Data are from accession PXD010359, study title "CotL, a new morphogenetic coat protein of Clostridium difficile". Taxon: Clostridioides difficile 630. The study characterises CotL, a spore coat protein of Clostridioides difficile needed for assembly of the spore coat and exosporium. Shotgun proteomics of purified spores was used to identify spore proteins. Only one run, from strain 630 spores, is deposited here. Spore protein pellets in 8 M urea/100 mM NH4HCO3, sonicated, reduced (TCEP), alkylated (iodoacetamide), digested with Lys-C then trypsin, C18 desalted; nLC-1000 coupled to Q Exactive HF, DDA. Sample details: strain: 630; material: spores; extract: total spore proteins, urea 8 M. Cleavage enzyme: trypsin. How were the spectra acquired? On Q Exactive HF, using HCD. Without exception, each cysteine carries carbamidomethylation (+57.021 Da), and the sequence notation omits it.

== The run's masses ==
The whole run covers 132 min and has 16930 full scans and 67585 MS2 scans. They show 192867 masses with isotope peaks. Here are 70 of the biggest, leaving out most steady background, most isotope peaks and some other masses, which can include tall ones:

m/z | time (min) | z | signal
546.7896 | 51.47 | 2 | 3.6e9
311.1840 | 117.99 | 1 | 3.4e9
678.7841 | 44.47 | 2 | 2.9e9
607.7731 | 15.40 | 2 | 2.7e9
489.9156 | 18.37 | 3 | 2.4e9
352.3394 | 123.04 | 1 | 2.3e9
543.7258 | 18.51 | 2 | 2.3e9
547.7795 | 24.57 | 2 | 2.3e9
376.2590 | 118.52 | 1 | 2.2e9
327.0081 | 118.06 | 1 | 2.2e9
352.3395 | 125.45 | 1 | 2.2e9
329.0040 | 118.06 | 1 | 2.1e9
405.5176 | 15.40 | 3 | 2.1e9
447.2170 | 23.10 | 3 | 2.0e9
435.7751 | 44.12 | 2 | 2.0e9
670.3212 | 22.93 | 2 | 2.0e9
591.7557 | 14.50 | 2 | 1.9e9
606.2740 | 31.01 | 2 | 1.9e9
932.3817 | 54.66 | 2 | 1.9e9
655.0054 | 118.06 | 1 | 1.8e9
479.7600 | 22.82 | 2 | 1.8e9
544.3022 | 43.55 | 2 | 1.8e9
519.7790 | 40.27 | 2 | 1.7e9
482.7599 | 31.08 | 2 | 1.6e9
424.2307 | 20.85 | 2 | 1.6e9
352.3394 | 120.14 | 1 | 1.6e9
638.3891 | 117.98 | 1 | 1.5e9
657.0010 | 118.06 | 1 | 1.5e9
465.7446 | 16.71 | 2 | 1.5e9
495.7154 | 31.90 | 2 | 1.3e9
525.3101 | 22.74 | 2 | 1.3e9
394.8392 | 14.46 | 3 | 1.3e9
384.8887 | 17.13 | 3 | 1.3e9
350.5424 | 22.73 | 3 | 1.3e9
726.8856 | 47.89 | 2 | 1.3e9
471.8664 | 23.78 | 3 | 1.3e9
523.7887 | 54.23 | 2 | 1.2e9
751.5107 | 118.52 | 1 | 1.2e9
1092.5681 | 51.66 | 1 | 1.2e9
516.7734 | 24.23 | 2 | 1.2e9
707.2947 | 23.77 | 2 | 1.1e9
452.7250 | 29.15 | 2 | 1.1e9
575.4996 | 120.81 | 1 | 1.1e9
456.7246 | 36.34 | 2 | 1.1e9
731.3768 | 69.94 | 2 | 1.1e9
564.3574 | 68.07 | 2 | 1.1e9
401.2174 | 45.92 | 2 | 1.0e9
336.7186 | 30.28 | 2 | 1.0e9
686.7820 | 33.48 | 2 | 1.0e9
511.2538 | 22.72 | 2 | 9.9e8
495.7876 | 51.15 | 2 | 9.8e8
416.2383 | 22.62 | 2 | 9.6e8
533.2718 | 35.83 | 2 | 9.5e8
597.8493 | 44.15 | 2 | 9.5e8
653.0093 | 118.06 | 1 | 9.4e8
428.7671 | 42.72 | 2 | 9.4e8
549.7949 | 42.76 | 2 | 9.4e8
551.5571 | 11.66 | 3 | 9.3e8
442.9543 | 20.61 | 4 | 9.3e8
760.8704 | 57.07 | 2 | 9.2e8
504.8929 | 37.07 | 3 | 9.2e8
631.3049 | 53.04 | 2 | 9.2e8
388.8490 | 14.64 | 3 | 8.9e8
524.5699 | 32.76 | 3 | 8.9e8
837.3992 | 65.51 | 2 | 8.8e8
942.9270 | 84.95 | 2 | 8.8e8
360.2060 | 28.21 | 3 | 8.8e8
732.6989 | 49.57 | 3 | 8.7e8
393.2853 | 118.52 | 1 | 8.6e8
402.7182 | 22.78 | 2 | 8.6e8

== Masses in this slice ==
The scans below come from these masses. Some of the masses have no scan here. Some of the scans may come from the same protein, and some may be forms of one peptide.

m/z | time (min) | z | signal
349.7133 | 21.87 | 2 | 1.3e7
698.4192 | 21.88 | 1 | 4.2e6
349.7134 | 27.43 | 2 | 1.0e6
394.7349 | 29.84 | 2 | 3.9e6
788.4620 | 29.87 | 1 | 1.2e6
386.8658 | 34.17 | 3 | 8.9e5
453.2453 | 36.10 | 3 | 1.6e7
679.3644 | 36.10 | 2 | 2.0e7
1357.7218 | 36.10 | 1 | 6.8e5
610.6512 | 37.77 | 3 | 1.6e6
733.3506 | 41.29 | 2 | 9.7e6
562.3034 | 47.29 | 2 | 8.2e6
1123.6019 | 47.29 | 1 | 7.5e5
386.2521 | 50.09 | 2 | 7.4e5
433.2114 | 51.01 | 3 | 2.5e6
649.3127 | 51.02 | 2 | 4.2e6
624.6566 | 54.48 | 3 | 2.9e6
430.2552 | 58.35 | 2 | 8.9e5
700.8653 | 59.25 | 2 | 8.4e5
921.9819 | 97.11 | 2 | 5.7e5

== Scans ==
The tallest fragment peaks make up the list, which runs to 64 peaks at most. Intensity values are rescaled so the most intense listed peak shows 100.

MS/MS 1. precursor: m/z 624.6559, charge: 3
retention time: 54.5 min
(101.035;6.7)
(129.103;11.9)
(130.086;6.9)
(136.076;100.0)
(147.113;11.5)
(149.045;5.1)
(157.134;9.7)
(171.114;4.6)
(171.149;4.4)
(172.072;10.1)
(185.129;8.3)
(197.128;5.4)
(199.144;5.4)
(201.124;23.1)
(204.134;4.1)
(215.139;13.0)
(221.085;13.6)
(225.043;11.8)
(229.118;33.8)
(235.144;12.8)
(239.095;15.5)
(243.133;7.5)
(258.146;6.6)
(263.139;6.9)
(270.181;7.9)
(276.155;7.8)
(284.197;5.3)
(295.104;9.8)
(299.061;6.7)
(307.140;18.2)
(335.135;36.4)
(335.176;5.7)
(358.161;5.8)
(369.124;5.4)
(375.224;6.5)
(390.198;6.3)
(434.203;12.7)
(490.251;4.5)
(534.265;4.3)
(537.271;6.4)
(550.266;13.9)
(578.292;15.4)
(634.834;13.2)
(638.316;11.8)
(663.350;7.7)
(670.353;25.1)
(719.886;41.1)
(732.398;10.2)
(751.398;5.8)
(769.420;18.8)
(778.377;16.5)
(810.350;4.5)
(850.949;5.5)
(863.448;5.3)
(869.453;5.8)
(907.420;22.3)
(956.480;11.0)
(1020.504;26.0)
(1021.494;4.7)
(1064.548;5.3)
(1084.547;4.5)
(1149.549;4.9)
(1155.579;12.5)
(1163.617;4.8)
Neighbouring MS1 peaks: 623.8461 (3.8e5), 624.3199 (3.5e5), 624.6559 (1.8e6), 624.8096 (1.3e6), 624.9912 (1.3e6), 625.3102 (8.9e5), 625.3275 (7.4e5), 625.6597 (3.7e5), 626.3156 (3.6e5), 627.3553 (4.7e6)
Suggested sequence: (carb)-GAYVVAIAQSHNKDVEK (confidence 85%)
Protein: Glutamine--fructose-6-phosphate aminotransferase [isomerizing] (glmS, Q18CK9)
Ion assignments:
136.076: Imm-Y
719.886: y13^2
335.135: b3
229.118: VE internal
670.353: y12^2
201.124: VE-CO internal
769.420: y14^2
307.140: a3
578.292: y10^2
634.834: y11^2
235.144: YV-CO internal
434.203: b4
1155.579: y10
129.103: y1-H2O
147.113: y1
956.480: y8
172.072: b2
157.134: AI-CO internal
185.129: AI internal
270.181: VVA internal
276.155: y2
263.139: YV internal
130.086: y1-NH3
101.035: b1
258.146: y2-H2O
375.224: y3
869.453: y7
850.949: y15^2
199.144: VV internal
284.197: VAI internal
171.114: VA internal
1084.547: y9
490.251: y4
171.149: VV-CO internal
534.265: y9-NH3^2

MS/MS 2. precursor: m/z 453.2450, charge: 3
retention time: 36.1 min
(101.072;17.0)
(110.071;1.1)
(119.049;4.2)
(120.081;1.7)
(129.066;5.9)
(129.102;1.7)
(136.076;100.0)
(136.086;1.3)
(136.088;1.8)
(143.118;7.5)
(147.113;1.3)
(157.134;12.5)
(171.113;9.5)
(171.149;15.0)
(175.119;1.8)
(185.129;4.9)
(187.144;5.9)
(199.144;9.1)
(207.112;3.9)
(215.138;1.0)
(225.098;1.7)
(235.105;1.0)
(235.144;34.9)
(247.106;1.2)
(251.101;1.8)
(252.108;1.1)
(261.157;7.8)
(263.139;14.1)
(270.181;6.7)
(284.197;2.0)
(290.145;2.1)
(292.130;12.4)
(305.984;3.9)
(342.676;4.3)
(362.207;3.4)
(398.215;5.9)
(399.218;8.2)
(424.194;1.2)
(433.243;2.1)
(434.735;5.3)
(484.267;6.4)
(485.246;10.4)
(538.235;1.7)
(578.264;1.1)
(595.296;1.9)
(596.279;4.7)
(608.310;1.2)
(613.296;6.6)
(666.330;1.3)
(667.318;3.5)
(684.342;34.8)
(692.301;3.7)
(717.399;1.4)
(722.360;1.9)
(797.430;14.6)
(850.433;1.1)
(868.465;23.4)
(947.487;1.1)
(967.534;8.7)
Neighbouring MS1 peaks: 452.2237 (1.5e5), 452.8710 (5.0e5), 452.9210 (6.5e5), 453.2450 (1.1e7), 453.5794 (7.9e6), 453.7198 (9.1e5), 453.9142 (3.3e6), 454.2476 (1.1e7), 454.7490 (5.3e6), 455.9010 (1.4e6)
Suggested sequence: GAYVVAIAQSHNK (confidence 99%)
Protein: Glutamine--fructose-6-phosphate aminotransferase [isomerizing] (glmS, Q18CK9)
Ion assignments:
136.076: Imm-Y
235.144: YV-CO internal
684.342: y6
868.465: y8
101.072: a2
171.149: VV-CO internal
797.430: y7
263.139: YV internal
157.134: AI-CO internal
292.130: b3
485.246: y4
171.113: VA internal
199.144: VV internal
967.534: y9
399.218: y7^2
261.157: y2
143.118: VA-CO internal
270.181: VVA internal
484.267: y9^2
398.215: y3
129.066: b2
434.735: y8^2
185.129: AI internal
596.279: y5-NH3
342.676: y6^2
667.318: y6-NH3
362.207: YVV internal
433.243: AYVV internal
284.197: VAI internal
595.296: y5-H2O
129.102: y1-H2O
225.098: SH internal
147.113: y1
666.330: y6-H2O
424.194: AQSH internal
110.071: Imm-H
252.108: HN internal

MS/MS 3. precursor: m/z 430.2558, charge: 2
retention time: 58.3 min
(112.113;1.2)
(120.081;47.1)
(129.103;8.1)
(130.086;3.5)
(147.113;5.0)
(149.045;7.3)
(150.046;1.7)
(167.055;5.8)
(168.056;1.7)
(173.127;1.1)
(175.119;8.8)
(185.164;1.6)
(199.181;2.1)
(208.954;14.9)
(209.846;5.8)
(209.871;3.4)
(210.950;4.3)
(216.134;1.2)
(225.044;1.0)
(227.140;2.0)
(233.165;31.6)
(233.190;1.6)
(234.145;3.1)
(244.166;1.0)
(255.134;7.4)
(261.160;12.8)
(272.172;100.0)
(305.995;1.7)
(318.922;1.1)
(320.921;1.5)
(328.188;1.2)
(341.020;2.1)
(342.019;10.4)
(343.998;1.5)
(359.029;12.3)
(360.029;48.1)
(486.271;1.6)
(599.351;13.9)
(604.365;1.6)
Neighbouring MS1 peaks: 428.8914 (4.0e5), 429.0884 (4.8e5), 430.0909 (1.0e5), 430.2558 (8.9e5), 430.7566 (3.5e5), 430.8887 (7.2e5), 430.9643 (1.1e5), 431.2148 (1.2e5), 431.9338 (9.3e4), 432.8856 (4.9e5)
Suggested sequence: FIIVDPR (confidence 45%)
Protein: Anaerobic dehydrogenase (CD630_21790, Q185W8), if the peptide is right
Ion assignments:
272.172: y2
120.081: Imm-F
233.165: a2
599.351: y5
261.160: b2
175.119: y1
486.271: y4
328.188: IVD internal

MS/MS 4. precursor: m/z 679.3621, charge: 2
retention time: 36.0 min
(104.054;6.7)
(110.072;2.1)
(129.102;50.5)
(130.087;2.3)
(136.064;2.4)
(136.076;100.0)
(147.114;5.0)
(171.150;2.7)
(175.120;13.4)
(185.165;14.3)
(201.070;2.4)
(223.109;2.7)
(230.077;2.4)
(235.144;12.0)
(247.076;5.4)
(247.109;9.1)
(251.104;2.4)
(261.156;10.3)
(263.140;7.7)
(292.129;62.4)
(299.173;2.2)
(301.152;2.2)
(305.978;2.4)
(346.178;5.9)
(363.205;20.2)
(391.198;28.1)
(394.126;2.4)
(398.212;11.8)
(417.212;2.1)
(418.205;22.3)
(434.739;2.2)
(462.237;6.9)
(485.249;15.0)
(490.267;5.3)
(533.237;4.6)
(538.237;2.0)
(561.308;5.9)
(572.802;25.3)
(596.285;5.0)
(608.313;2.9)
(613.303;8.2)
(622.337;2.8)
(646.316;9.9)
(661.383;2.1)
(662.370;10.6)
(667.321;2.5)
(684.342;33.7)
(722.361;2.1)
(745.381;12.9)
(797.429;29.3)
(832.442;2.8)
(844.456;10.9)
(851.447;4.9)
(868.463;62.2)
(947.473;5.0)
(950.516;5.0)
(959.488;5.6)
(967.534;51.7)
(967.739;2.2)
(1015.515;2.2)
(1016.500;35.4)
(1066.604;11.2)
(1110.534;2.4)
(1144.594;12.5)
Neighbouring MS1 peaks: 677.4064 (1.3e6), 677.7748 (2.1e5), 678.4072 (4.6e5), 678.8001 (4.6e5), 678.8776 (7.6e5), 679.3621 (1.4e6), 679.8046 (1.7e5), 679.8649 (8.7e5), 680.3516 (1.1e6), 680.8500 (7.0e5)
Same neutral mass as scan 2, at another charge and at about the same time. The peaks in common include that scan's y2, y3, y4, y6, y7, y8, y8^2 and y9.
Suggested sequence: GAYVVAIAQSHNK (confidence 99%)
Protein: Glutamine--fructose-6-phosphate aminotransferase [isomerizing] (glmS, Q18CK9)
Ion assignments:
136.076: Imm-Y
292.129: b3
868.463: y8
967.534: y9
129.102: y1-H2O
684.342: y6
797.429: y7
391.198: b4
363.205: a4
485.249: y4
235.144: YV-CO internal
398.212: y3
1066.604: y10
261.156: y2
613.303: y5
263.140: YV internal
561.308: b6
490.267: b5
147.114: y1
596.285: y5-NH3
950.516: y9-NH3
851.447: y8-NH3
667.321: y6-NH3
130.087: y1-NH3
434.739: y8^2
110.072: Imm-H

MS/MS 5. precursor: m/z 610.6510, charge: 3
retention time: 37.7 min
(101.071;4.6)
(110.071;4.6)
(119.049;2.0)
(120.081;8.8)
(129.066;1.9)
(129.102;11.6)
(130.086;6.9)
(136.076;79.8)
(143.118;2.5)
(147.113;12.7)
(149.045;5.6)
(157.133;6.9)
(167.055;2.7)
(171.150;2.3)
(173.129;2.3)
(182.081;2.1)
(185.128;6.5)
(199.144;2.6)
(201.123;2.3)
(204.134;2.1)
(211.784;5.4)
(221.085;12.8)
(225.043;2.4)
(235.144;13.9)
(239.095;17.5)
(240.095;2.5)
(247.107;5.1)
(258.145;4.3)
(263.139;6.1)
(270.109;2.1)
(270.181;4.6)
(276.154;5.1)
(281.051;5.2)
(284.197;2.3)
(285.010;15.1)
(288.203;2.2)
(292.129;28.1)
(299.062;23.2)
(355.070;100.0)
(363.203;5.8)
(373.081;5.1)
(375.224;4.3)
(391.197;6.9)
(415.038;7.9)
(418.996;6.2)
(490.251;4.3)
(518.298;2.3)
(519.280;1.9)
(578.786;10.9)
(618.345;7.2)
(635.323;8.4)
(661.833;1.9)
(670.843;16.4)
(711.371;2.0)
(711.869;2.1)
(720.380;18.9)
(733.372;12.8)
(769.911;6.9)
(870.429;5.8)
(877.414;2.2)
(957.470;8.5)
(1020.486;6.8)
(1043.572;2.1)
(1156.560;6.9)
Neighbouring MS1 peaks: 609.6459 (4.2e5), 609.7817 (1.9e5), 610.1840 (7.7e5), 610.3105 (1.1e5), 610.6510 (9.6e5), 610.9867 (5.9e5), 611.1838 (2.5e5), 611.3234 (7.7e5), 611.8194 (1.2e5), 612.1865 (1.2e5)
Relative to scan 1, the neutral mass is about 42.01 Da lighter. Recurring here: that scan's y1, y2, y3 and y4.
Suggested sequence: GAYVVAIAQSHN(deam)KDVEK (confidence 99%)
Protein: Glutamine--fructose-6-phosphate aminotransferase [isomerizing] (glmS, Q18CK9)
Ion assignments:
136.076: Imm-Y
292.129: b3
720.380: y13^2
235.144: YV-CO internal
733.372: y6
147.113: y1
129.102: y1-H2O
578.786: y10^2
957.470: y8
635.323: y11^2
618.345: y5
130.086: y1-NH3
391.197: b4
157.133: AI-CO internal
1156.560: y10
769.911: y14^2
185.128: AI internal
263.139: YV internal
363.203: a4
870.429: y7
276.154: y2
110.071: Imm-H
270.181: VVA internal
101.071: a2
258.145: y2-H2O
490.251: y4
375.224: y3
199.144: VV internal
171.150: VV-CO internal
284.197: VAI internal
711.869: y13-NH3^2
711.371: y13-H2O^2
129.066: b2

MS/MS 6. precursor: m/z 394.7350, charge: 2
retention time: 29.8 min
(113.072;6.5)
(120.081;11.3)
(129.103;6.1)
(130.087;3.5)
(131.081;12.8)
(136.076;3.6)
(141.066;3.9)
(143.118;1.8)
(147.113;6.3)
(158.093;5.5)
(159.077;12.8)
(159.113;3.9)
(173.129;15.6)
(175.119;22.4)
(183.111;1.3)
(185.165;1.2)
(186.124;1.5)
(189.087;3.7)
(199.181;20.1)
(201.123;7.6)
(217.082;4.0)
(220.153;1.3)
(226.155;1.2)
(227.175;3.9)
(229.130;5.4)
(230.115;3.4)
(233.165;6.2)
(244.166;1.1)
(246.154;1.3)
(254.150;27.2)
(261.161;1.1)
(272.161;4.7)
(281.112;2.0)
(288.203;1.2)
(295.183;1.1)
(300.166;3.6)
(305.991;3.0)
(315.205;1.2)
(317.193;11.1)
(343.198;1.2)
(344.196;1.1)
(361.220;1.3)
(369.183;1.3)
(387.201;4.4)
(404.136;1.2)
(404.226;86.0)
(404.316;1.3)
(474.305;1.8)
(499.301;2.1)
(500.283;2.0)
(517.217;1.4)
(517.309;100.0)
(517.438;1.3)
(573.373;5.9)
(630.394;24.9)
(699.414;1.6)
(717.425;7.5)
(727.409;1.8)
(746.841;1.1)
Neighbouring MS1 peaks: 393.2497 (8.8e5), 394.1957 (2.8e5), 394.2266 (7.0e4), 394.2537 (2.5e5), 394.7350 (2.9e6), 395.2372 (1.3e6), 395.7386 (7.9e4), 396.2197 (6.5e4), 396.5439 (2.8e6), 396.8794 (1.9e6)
Suggested sequence: ASIISAAR (confidence 99%)
Protein: Transcriptional regulator, TetR family (CD630_22030, Q185Z0)
Ion assignments:
517.309: y5
404.226: y4
254.150: b3-H2O
630.394: y6
175.119: y1
199.181: II-CO internal
173.129: SI-CO internal
159.077: b2
131.081: a2
317.193: y3
201.123: SI internal
717.425: y7
158.093: y1-NH3
229.130: y2-NH3
272.161: b3
387.201: y4-NH3
227.175: II internal
141.066: b2-H2O
300.166: y3-NH3
230.115: SAA internal
499.301: y5-H2O
500.283: y5-NH3
699.414: y7-H2O
246.154: y2
183.111: SI-H2O internal
343.198: ISAA internal
244.166: a3

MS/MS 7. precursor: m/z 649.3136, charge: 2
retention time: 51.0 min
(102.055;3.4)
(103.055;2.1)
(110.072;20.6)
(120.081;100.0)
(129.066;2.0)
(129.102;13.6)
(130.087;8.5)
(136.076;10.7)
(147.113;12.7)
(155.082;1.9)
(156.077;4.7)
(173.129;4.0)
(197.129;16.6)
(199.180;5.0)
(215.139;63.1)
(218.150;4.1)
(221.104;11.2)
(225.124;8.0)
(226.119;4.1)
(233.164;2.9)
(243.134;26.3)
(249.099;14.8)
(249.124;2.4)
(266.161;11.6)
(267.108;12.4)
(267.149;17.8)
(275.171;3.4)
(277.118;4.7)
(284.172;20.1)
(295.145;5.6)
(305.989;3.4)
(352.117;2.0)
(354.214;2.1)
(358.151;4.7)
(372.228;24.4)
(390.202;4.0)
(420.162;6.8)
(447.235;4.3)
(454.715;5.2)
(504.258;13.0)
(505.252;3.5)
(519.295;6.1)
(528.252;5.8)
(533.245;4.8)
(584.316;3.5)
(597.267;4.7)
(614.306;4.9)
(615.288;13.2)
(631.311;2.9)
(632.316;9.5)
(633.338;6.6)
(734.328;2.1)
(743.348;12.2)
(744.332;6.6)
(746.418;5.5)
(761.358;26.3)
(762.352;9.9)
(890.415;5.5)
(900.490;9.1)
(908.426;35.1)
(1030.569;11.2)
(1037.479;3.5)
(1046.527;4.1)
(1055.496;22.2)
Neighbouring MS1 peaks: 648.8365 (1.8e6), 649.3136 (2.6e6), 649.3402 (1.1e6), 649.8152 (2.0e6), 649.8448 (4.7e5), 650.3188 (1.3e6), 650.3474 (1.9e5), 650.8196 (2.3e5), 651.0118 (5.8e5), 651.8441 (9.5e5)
Suggested sequence: ELFFEQGYHK (confidence 99%)
Protein: Transcriptional regulator, TetR family (CD630_22030, Q185Z0)
Ion assignments:
120.081: Imm-F
215.139: a2
908.426: y7
243.134: b2
761.358: y6
1055.496: y8
110.072: Imm-H
284.172: y2
267.149: y2-NH3
129.102: y1-H2O
615.288: y5-NH3
504.258: y4
147.113: y1
743.348: y6-H2O
266.161: y2-H2O
136.076: Imm-Y
632.316: y5
130.087: y1-NH3
225.124: b2-H2O
744.332: y6-NH3
528.252: y8^2
295.145: FF internal
890.415: y7-H2O
454.715: y7^2
277.118: FE internal
358.151: GYH internal
447.235: y3
390.202: b3
1037.479: y8-H2O
102.055: a1
249.124: FE-CO internal
Likely co-fragmented peptide: EHGNLLNFPGAK (2+), giving y2 218.150, b2 267.108, y3 275.171, y5 519.295, y6 633.338, y7 746.418, y10 1030.569

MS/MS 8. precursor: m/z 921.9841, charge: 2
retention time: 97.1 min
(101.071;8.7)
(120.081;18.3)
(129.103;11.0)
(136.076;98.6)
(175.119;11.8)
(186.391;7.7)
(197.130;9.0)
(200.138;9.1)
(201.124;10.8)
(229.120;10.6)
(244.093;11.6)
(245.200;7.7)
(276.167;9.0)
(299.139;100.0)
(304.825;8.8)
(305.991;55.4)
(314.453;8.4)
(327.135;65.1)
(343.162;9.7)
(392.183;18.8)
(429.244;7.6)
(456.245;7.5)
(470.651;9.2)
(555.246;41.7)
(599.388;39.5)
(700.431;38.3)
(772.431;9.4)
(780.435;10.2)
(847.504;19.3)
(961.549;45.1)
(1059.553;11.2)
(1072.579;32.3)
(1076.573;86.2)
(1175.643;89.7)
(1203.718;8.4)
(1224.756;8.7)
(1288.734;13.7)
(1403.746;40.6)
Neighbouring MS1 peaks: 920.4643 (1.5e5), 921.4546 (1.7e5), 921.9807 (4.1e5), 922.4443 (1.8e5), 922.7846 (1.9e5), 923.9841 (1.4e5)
Suggested sequence: YYIDIVDNFTPIITR (confidence 99%)
Protein: Transcriptional regulator, TetR family (CD630_22030, Q185Z0)
Ion assignments:
299.139: a2
136.076: Imm-Y
1175.643: y10
1076.573: y9
327.135: b2
961.549: y8
555.246: b4
1403.746: y12
599.388: y5
700.431: y6
847.504: y7
392.183: YID internal
120.081: Imm-F
1288.734: y11
175.119: y1
1059.553: y9-NH3
201.124: ID-CO internal
229.120: ID internal
276.167: y2

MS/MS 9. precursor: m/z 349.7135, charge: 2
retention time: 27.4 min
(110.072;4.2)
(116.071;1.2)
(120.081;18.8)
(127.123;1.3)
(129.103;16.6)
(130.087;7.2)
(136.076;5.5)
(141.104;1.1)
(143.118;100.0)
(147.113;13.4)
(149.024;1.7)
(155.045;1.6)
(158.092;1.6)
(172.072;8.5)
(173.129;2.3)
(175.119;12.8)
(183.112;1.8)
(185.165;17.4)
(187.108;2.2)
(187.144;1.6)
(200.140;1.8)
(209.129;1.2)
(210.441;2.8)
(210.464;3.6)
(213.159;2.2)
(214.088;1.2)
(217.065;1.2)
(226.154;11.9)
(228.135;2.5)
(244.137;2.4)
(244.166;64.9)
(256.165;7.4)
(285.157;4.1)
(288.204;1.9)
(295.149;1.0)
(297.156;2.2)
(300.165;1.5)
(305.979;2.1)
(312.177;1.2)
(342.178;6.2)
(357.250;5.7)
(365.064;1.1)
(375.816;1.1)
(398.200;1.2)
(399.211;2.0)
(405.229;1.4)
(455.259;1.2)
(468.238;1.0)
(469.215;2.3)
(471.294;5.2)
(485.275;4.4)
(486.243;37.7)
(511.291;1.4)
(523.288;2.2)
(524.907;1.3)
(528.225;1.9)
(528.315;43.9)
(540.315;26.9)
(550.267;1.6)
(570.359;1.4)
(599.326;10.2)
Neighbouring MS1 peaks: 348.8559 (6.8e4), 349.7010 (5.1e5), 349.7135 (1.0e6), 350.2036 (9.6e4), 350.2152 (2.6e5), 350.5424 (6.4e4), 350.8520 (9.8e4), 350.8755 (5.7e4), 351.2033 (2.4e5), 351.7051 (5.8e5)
Suggested sequence: IGGNIPK (confidence 98%)
Protein: Anaerobic dehydrogenase (CD630_21790, Q185W8)
Ion assignments:
143.118: a2
244.166: y2
528.315: y5
129.103: y1-H2O
147.113: y1
226.154: y2-H2O
172.072: GN internal
130.087: y1-NH3
342.178: b4
357.250: y3
471.294: y4
285.157: GNI internal
228.135: b3
200.140: a3
511.291: y5-NH3
455.259: b5

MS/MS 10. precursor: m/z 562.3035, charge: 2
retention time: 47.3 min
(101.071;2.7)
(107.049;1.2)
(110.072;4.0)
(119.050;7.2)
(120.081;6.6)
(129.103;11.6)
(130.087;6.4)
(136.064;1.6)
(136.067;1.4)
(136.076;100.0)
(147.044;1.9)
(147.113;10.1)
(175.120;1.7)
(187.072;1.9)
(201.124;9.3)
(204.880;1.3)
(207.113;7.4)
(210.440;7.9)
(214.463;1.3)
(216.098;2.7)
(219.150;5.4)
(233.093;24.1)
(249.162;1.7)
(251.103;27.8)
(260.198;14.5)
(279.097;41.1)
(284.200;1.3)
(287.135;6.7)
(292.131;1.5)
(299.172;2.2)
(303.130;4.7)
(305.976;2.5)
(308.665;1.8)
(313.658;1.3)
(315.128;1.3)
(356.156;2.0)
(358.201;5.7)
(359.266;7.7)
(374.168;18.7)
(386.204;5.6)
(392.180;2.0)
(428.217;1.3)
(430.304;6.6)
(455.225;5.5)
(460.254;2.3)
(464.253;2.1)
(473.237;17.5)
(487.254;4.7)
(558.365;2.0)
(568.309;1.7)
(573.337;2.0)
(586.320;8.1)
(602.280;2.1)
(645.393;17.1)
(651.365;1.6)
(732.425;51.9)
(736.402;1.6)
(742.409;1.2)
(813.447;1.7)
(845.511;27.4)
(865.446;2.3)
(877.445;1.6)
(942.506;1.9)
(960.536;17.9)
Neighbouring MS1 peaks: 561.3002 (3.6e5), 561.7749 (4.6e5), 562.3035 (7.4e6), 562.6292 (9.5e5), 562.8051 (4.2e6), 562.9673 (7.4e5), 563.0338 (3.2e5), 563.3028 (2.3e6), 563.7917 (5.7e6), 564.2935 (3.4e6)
Suggested sequence: YDISSQAVIK (confidence 99%)
Protein: Transcriptional regulator, TetR family (CD630_22030, Q185Z0)
Ion assignments:
136.076: Imm-Y
732.425: y7
279.097: b2
251.103: a2
845.511: y8
374.168: b3-H2O
960.536: y9
645.393: y6
260.198: y2
129.103: y1-H2O
147.113: y1
201.124: IS internal
359.266: y3
287.135: SQA internal
430.304: y4
130.087: y1-NH3
358.201: y7-NH3^2
386.204: SQAV internal
303.130: SSQ internal
101.071: Imm-Q
216.098: SQ internal
299.172: QAV internal
392.180: b3
558.365: y5
284.200: AVI internal

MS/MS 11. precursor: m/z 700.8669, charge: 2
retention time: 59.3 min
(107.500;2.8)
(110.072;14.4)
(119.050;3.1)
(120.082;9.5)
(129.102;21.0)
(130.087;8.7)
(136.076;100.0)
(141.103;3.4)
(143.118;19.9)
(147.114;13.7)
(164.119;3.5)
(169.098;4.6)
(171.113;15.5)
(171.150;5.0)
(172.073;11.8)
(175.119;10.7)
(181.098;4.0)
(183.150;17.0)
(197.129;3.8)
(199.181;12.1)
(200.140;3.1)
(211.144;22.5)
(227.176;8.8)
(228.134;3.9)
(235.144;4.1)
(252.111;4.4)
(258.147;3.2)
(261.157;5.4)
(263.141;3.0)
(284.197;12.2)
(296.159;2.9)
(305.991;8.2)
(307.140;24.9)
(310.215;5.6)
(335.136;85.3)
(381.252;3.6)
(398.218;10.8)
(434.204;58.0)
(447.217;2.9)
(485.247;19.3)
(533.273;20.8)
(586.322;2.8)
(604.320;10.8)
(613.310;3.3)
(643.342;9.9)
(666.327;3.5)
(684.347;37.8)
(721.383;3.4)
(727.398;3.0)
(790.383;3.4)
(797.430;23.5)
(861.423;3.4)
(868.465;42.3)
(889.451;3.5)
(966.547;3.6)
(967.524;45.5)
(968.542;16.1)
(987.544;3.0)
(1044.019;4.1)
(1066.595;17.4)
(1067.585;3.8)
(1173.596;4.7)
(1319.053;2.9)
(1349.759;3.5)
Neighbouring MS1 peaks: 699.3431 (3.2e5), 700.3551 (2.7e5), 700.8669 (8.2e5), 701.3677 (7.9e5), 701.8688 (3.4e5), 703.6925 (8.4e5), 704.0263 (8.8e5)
Relative to scan 2, this peptide measures about 43.01 Da heavier. Recurring here: that scan's y1, y2, y3, y4, y6, y7, y8 and y9. Shifted by that mass: scan 2's b2 to 172.073, b3 to 335.136.
Suggested sequence: (carb)-GAYVVAIAQSHNK (confidence 90%)
Protein: Glutamine--fructose-6-phosphate aminotransferase [isomerizing] (glmS, Q18CK9)
Ion assignments:
136.076: Imm-Y
335.136: b3
434.204: b4
967.524: y9
868.465: y8
684.347: y6
307.140: a3
797.430: y7
129.102: y1-H2O
533.273: b5
143.118: VA-CO internal
485.247: y4
1066.595: y10
171.113: VA internal
110.072: Imm-H
147.114: y1
284.197: VAI internal
172.073: b2
398.218: y3
604.320: b6
130.087: y1-NH3
261.157: y2
252.111: HN internal
235.144: YV-CO internal
666.327: y6-H2O
613.310: y5
263.141: YV internal

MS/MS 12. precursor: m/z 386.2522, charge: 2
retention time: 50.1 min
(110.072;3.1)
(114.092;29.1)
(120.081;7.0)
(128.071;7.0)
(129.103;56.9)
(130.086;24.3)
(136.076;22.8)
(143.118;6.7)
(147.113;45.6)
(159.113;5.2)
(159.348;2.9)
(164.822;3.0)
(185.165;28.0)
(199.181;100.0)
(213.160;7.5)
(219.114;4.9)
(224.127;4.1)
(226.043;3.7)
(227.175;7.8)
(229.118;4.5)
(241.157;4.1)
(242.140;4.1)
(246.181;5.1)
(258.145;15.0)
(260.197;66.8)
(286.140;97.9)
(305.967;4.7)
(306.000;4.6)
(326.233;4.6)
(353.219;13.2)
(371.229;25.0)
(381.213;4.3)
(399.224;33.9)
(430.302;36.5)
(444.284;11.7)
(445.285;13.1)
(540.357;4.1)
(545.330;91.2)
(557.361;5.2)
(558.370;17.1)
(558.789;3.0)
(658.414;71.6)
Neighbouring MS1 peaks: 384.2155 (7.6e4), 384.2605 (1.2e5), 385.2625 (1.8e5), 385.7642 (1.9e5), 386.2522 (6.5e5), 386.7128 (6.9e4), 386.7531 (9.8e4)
Suggested sequence: IIDGIIK (confidence 40%); LIDGLLK (confidence 40%); IIDVALK (confidence 15%)
Protein: RNA-binding protein (CD630_07340, Q189T0), if the peptide is right
Ion assignments for the leading candidate:
199.181: a2
286.140: IDG internal
545.330: y5
658.414: y6
260.197: y2
129.103: y1-H2O
147.113: y1
430.302: y4
399.224: b4
371.229: a4
130.086: y1-NH3
227.175: b2
229.118: ID internal
381.213: b4-H2O

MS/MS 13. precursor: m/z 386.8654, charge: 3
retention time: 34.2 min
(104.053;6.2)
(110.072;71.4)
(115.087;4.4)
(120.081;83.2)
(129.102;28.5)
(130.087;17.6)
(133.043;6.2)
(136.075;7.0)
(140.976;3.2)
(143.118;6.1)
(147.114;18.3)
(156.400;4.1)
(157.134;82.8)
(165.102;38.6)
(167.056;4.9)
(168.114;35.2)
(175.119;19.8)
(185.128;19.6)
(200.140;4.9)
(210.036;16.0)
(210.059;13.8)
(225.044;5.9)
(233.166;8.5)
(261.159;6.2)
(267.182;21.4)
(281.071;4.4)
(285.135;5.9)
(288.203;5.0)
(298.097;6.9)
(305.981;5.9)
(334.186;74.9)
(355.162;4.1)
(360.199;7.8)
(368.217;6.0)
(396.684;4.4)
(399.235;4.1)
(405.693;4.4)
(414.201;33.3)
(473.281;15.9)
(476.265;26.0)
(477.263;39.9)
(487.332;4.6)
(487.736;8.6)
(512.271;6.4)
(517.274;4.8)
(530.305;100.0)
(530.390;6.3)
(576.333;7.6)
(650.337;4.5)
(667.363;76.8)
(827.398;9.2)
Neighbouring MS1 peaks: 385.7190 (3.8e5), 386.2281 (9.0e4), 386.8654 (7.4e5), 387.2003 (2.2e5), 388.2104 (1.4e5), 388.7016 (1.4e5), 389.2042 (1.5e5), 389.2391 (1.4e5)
Suggested sequence: ALFCHGINAR (confidence 99%)
Protein: Anaerobic dehydrogenase (CD630_21790, Q185W8)
Ion assignments:
530.305: y5
120.081: Imm-F
157.134: a2
667.363: y6
334.186: y6^2
110.072: Imm-H
414.201: y7^2
175.119: y1
185.128: b2
473.281: y4
827.398: y7
487.736: y8^2
233.166: LF-CO internal
360.199: y3
298.097: CH internal
261.159: LF internal
133.043: Imm-C(cam)
650.337: y6-NH3

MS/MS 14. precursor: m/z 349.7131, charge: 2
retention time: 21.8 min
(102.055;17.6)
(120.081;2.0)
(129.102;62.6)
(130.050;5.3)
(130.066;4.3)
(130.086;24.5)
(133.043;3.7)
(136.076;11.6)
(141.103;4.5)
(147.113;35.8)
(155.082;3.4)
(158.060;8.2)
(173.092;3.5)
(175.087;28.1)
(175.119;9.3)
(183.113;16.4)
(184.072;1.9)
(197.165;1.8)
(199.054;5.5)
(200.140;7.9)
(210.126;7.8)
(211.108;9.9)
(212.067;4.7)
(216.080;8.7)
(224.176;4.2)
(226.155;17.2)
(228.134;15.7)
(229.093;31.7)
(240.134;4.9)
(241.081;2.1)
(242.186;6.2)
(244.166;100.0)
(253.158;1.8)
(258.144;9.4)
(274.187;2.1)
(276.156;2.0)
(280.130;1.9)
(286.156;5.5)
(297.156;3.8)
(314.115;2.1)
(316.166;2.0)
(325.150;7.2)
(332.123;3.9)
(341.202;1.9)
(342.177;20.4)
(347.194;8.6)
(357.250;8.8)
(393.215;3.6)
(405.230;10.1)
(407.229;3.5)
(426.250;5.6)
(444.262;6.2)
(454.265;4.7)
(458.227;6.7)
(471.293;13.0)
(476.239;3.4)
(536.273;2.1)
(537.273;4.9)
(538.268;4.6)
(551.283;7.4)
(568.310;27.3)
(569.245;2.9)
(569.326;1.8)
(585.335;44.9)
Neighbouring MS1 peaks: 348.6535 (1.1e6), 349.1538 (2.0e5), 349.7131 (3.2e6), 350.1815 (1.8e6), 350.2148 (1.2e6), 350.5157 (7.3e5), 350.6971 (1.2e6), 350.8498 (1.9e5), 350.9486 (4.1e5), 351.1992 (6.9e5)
The same precursor as scan 9, but 6 min earlier. Shared peaks include that scan's b3, b4, y1, y2, y3 and y4.
Suggested sequence: IGGNIPK (confidence 95%)
Protein: Anaerobic dehydrogenase (CD630_21790, Q185W8)
Ion assignments:
244.166: y2
129.102: y1-H2O
585.335: y6
147.113: y1
229.093: GGN internal
568.310: y6-NH3
130.086: y1-NH3
342.177: b4
226.155: y2-H2O
228.134: b3
471.293: y4
357.250: y3
200.140: a3
210.126: b3-H2O
325.150: b4-NH3
454.265: y4-NH3
341.202: precursor-NH3^2

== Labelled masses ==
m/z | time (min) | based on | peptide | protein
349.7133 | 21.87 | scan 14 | IGGNIPK | Anaerobic dehydrogenase (Q185W8)
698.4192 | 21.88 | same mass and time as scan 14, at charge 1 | IGGNIPK | Anaerobic dehydrogenase (Q185W8)
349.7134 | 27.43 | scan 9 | IGGNIPK | Anaerobic dehydrogenase (Q185W8)
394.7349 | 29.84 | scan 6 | ASIISAAR | Transcriptional regulator, TetR family (Q185Z0)
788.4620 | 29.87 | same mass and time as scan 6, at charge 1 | ASIISAAR | Transcriptional regulator, TetR family (Q185Z0)
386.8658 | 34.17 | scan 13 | ALFCHGINAR | Anaerobic dehydrogenase (Q185W8)
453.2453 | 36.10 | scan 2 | GAYVVAIAQSHNK | glmS
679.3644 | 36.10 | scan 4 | GAYVVAIAQSHNK | glmS
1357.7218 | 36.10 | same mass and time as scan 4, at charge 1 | GAYVVAIAQSHNK | glmS
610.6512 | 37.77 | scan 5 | GAYVVAIAQSHN(deam)KDVEK | glmS
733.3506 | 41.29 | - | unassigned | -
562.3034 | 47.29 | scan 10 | YDISSQAVIK | Transcriptional regulator, TetR family (Q185Z0)
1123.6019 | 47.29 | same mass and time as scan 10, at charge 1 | YDISSQAVIK | Transcriptional regulator, TetR family (Q185Z0)
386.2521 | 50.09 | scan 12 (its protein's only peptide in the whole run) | IIDGIIK (only a guess) | RNA-binding protein (Q189T0), if the peptide is right (rests on one peptide)
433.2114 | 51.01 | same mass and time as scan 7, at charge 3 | ELFFEQGYHK | Transcriptional regulator, TetR family (Q185Z0)
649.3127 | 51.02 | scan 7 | ELFFEQGYHK | Transcriptional regulator, TetR family (Q185Z0)
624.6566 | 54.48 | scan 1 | (carb)-GAYVVAIAQSHNKDVEK | glmS
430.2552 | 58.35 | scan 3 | FIIVDPR (only a guess) | Anaerobic dehydrogenase (Q185W8), if the peptide is right
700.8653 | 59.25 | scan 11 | (carb)-GAYVVAIAQSHNK | glmS
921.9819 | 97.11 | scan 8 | YYIDIVDNFTPIITR | Transcriptional regulator, TetR family (Q185Z0)

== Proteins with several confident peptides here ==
- Scans 1, 2, 4, 5 and 11: 2 peptides of Glutamine--fructose-6-phosphate aminotransferase [isomerizing] (glmS, Q18CK9). These scans cover residues 542-558 of its 610 residues.
- Scans 6, 7, 8 and 10: 4 peptides of Transcriptional regulator, TetR family (CD630_22030, Q185Z0). These scans cover residues 12-29, 164-173 and 200-214 of its 217 residues.
- Scans 9, 13 and 14: 2 peptides of Anaerobic dehydrogenase (CD630_21790, Q185W8). These scans cover residues 355-361 and 426-435 of its 725 residues. Scan 3 may belong here too.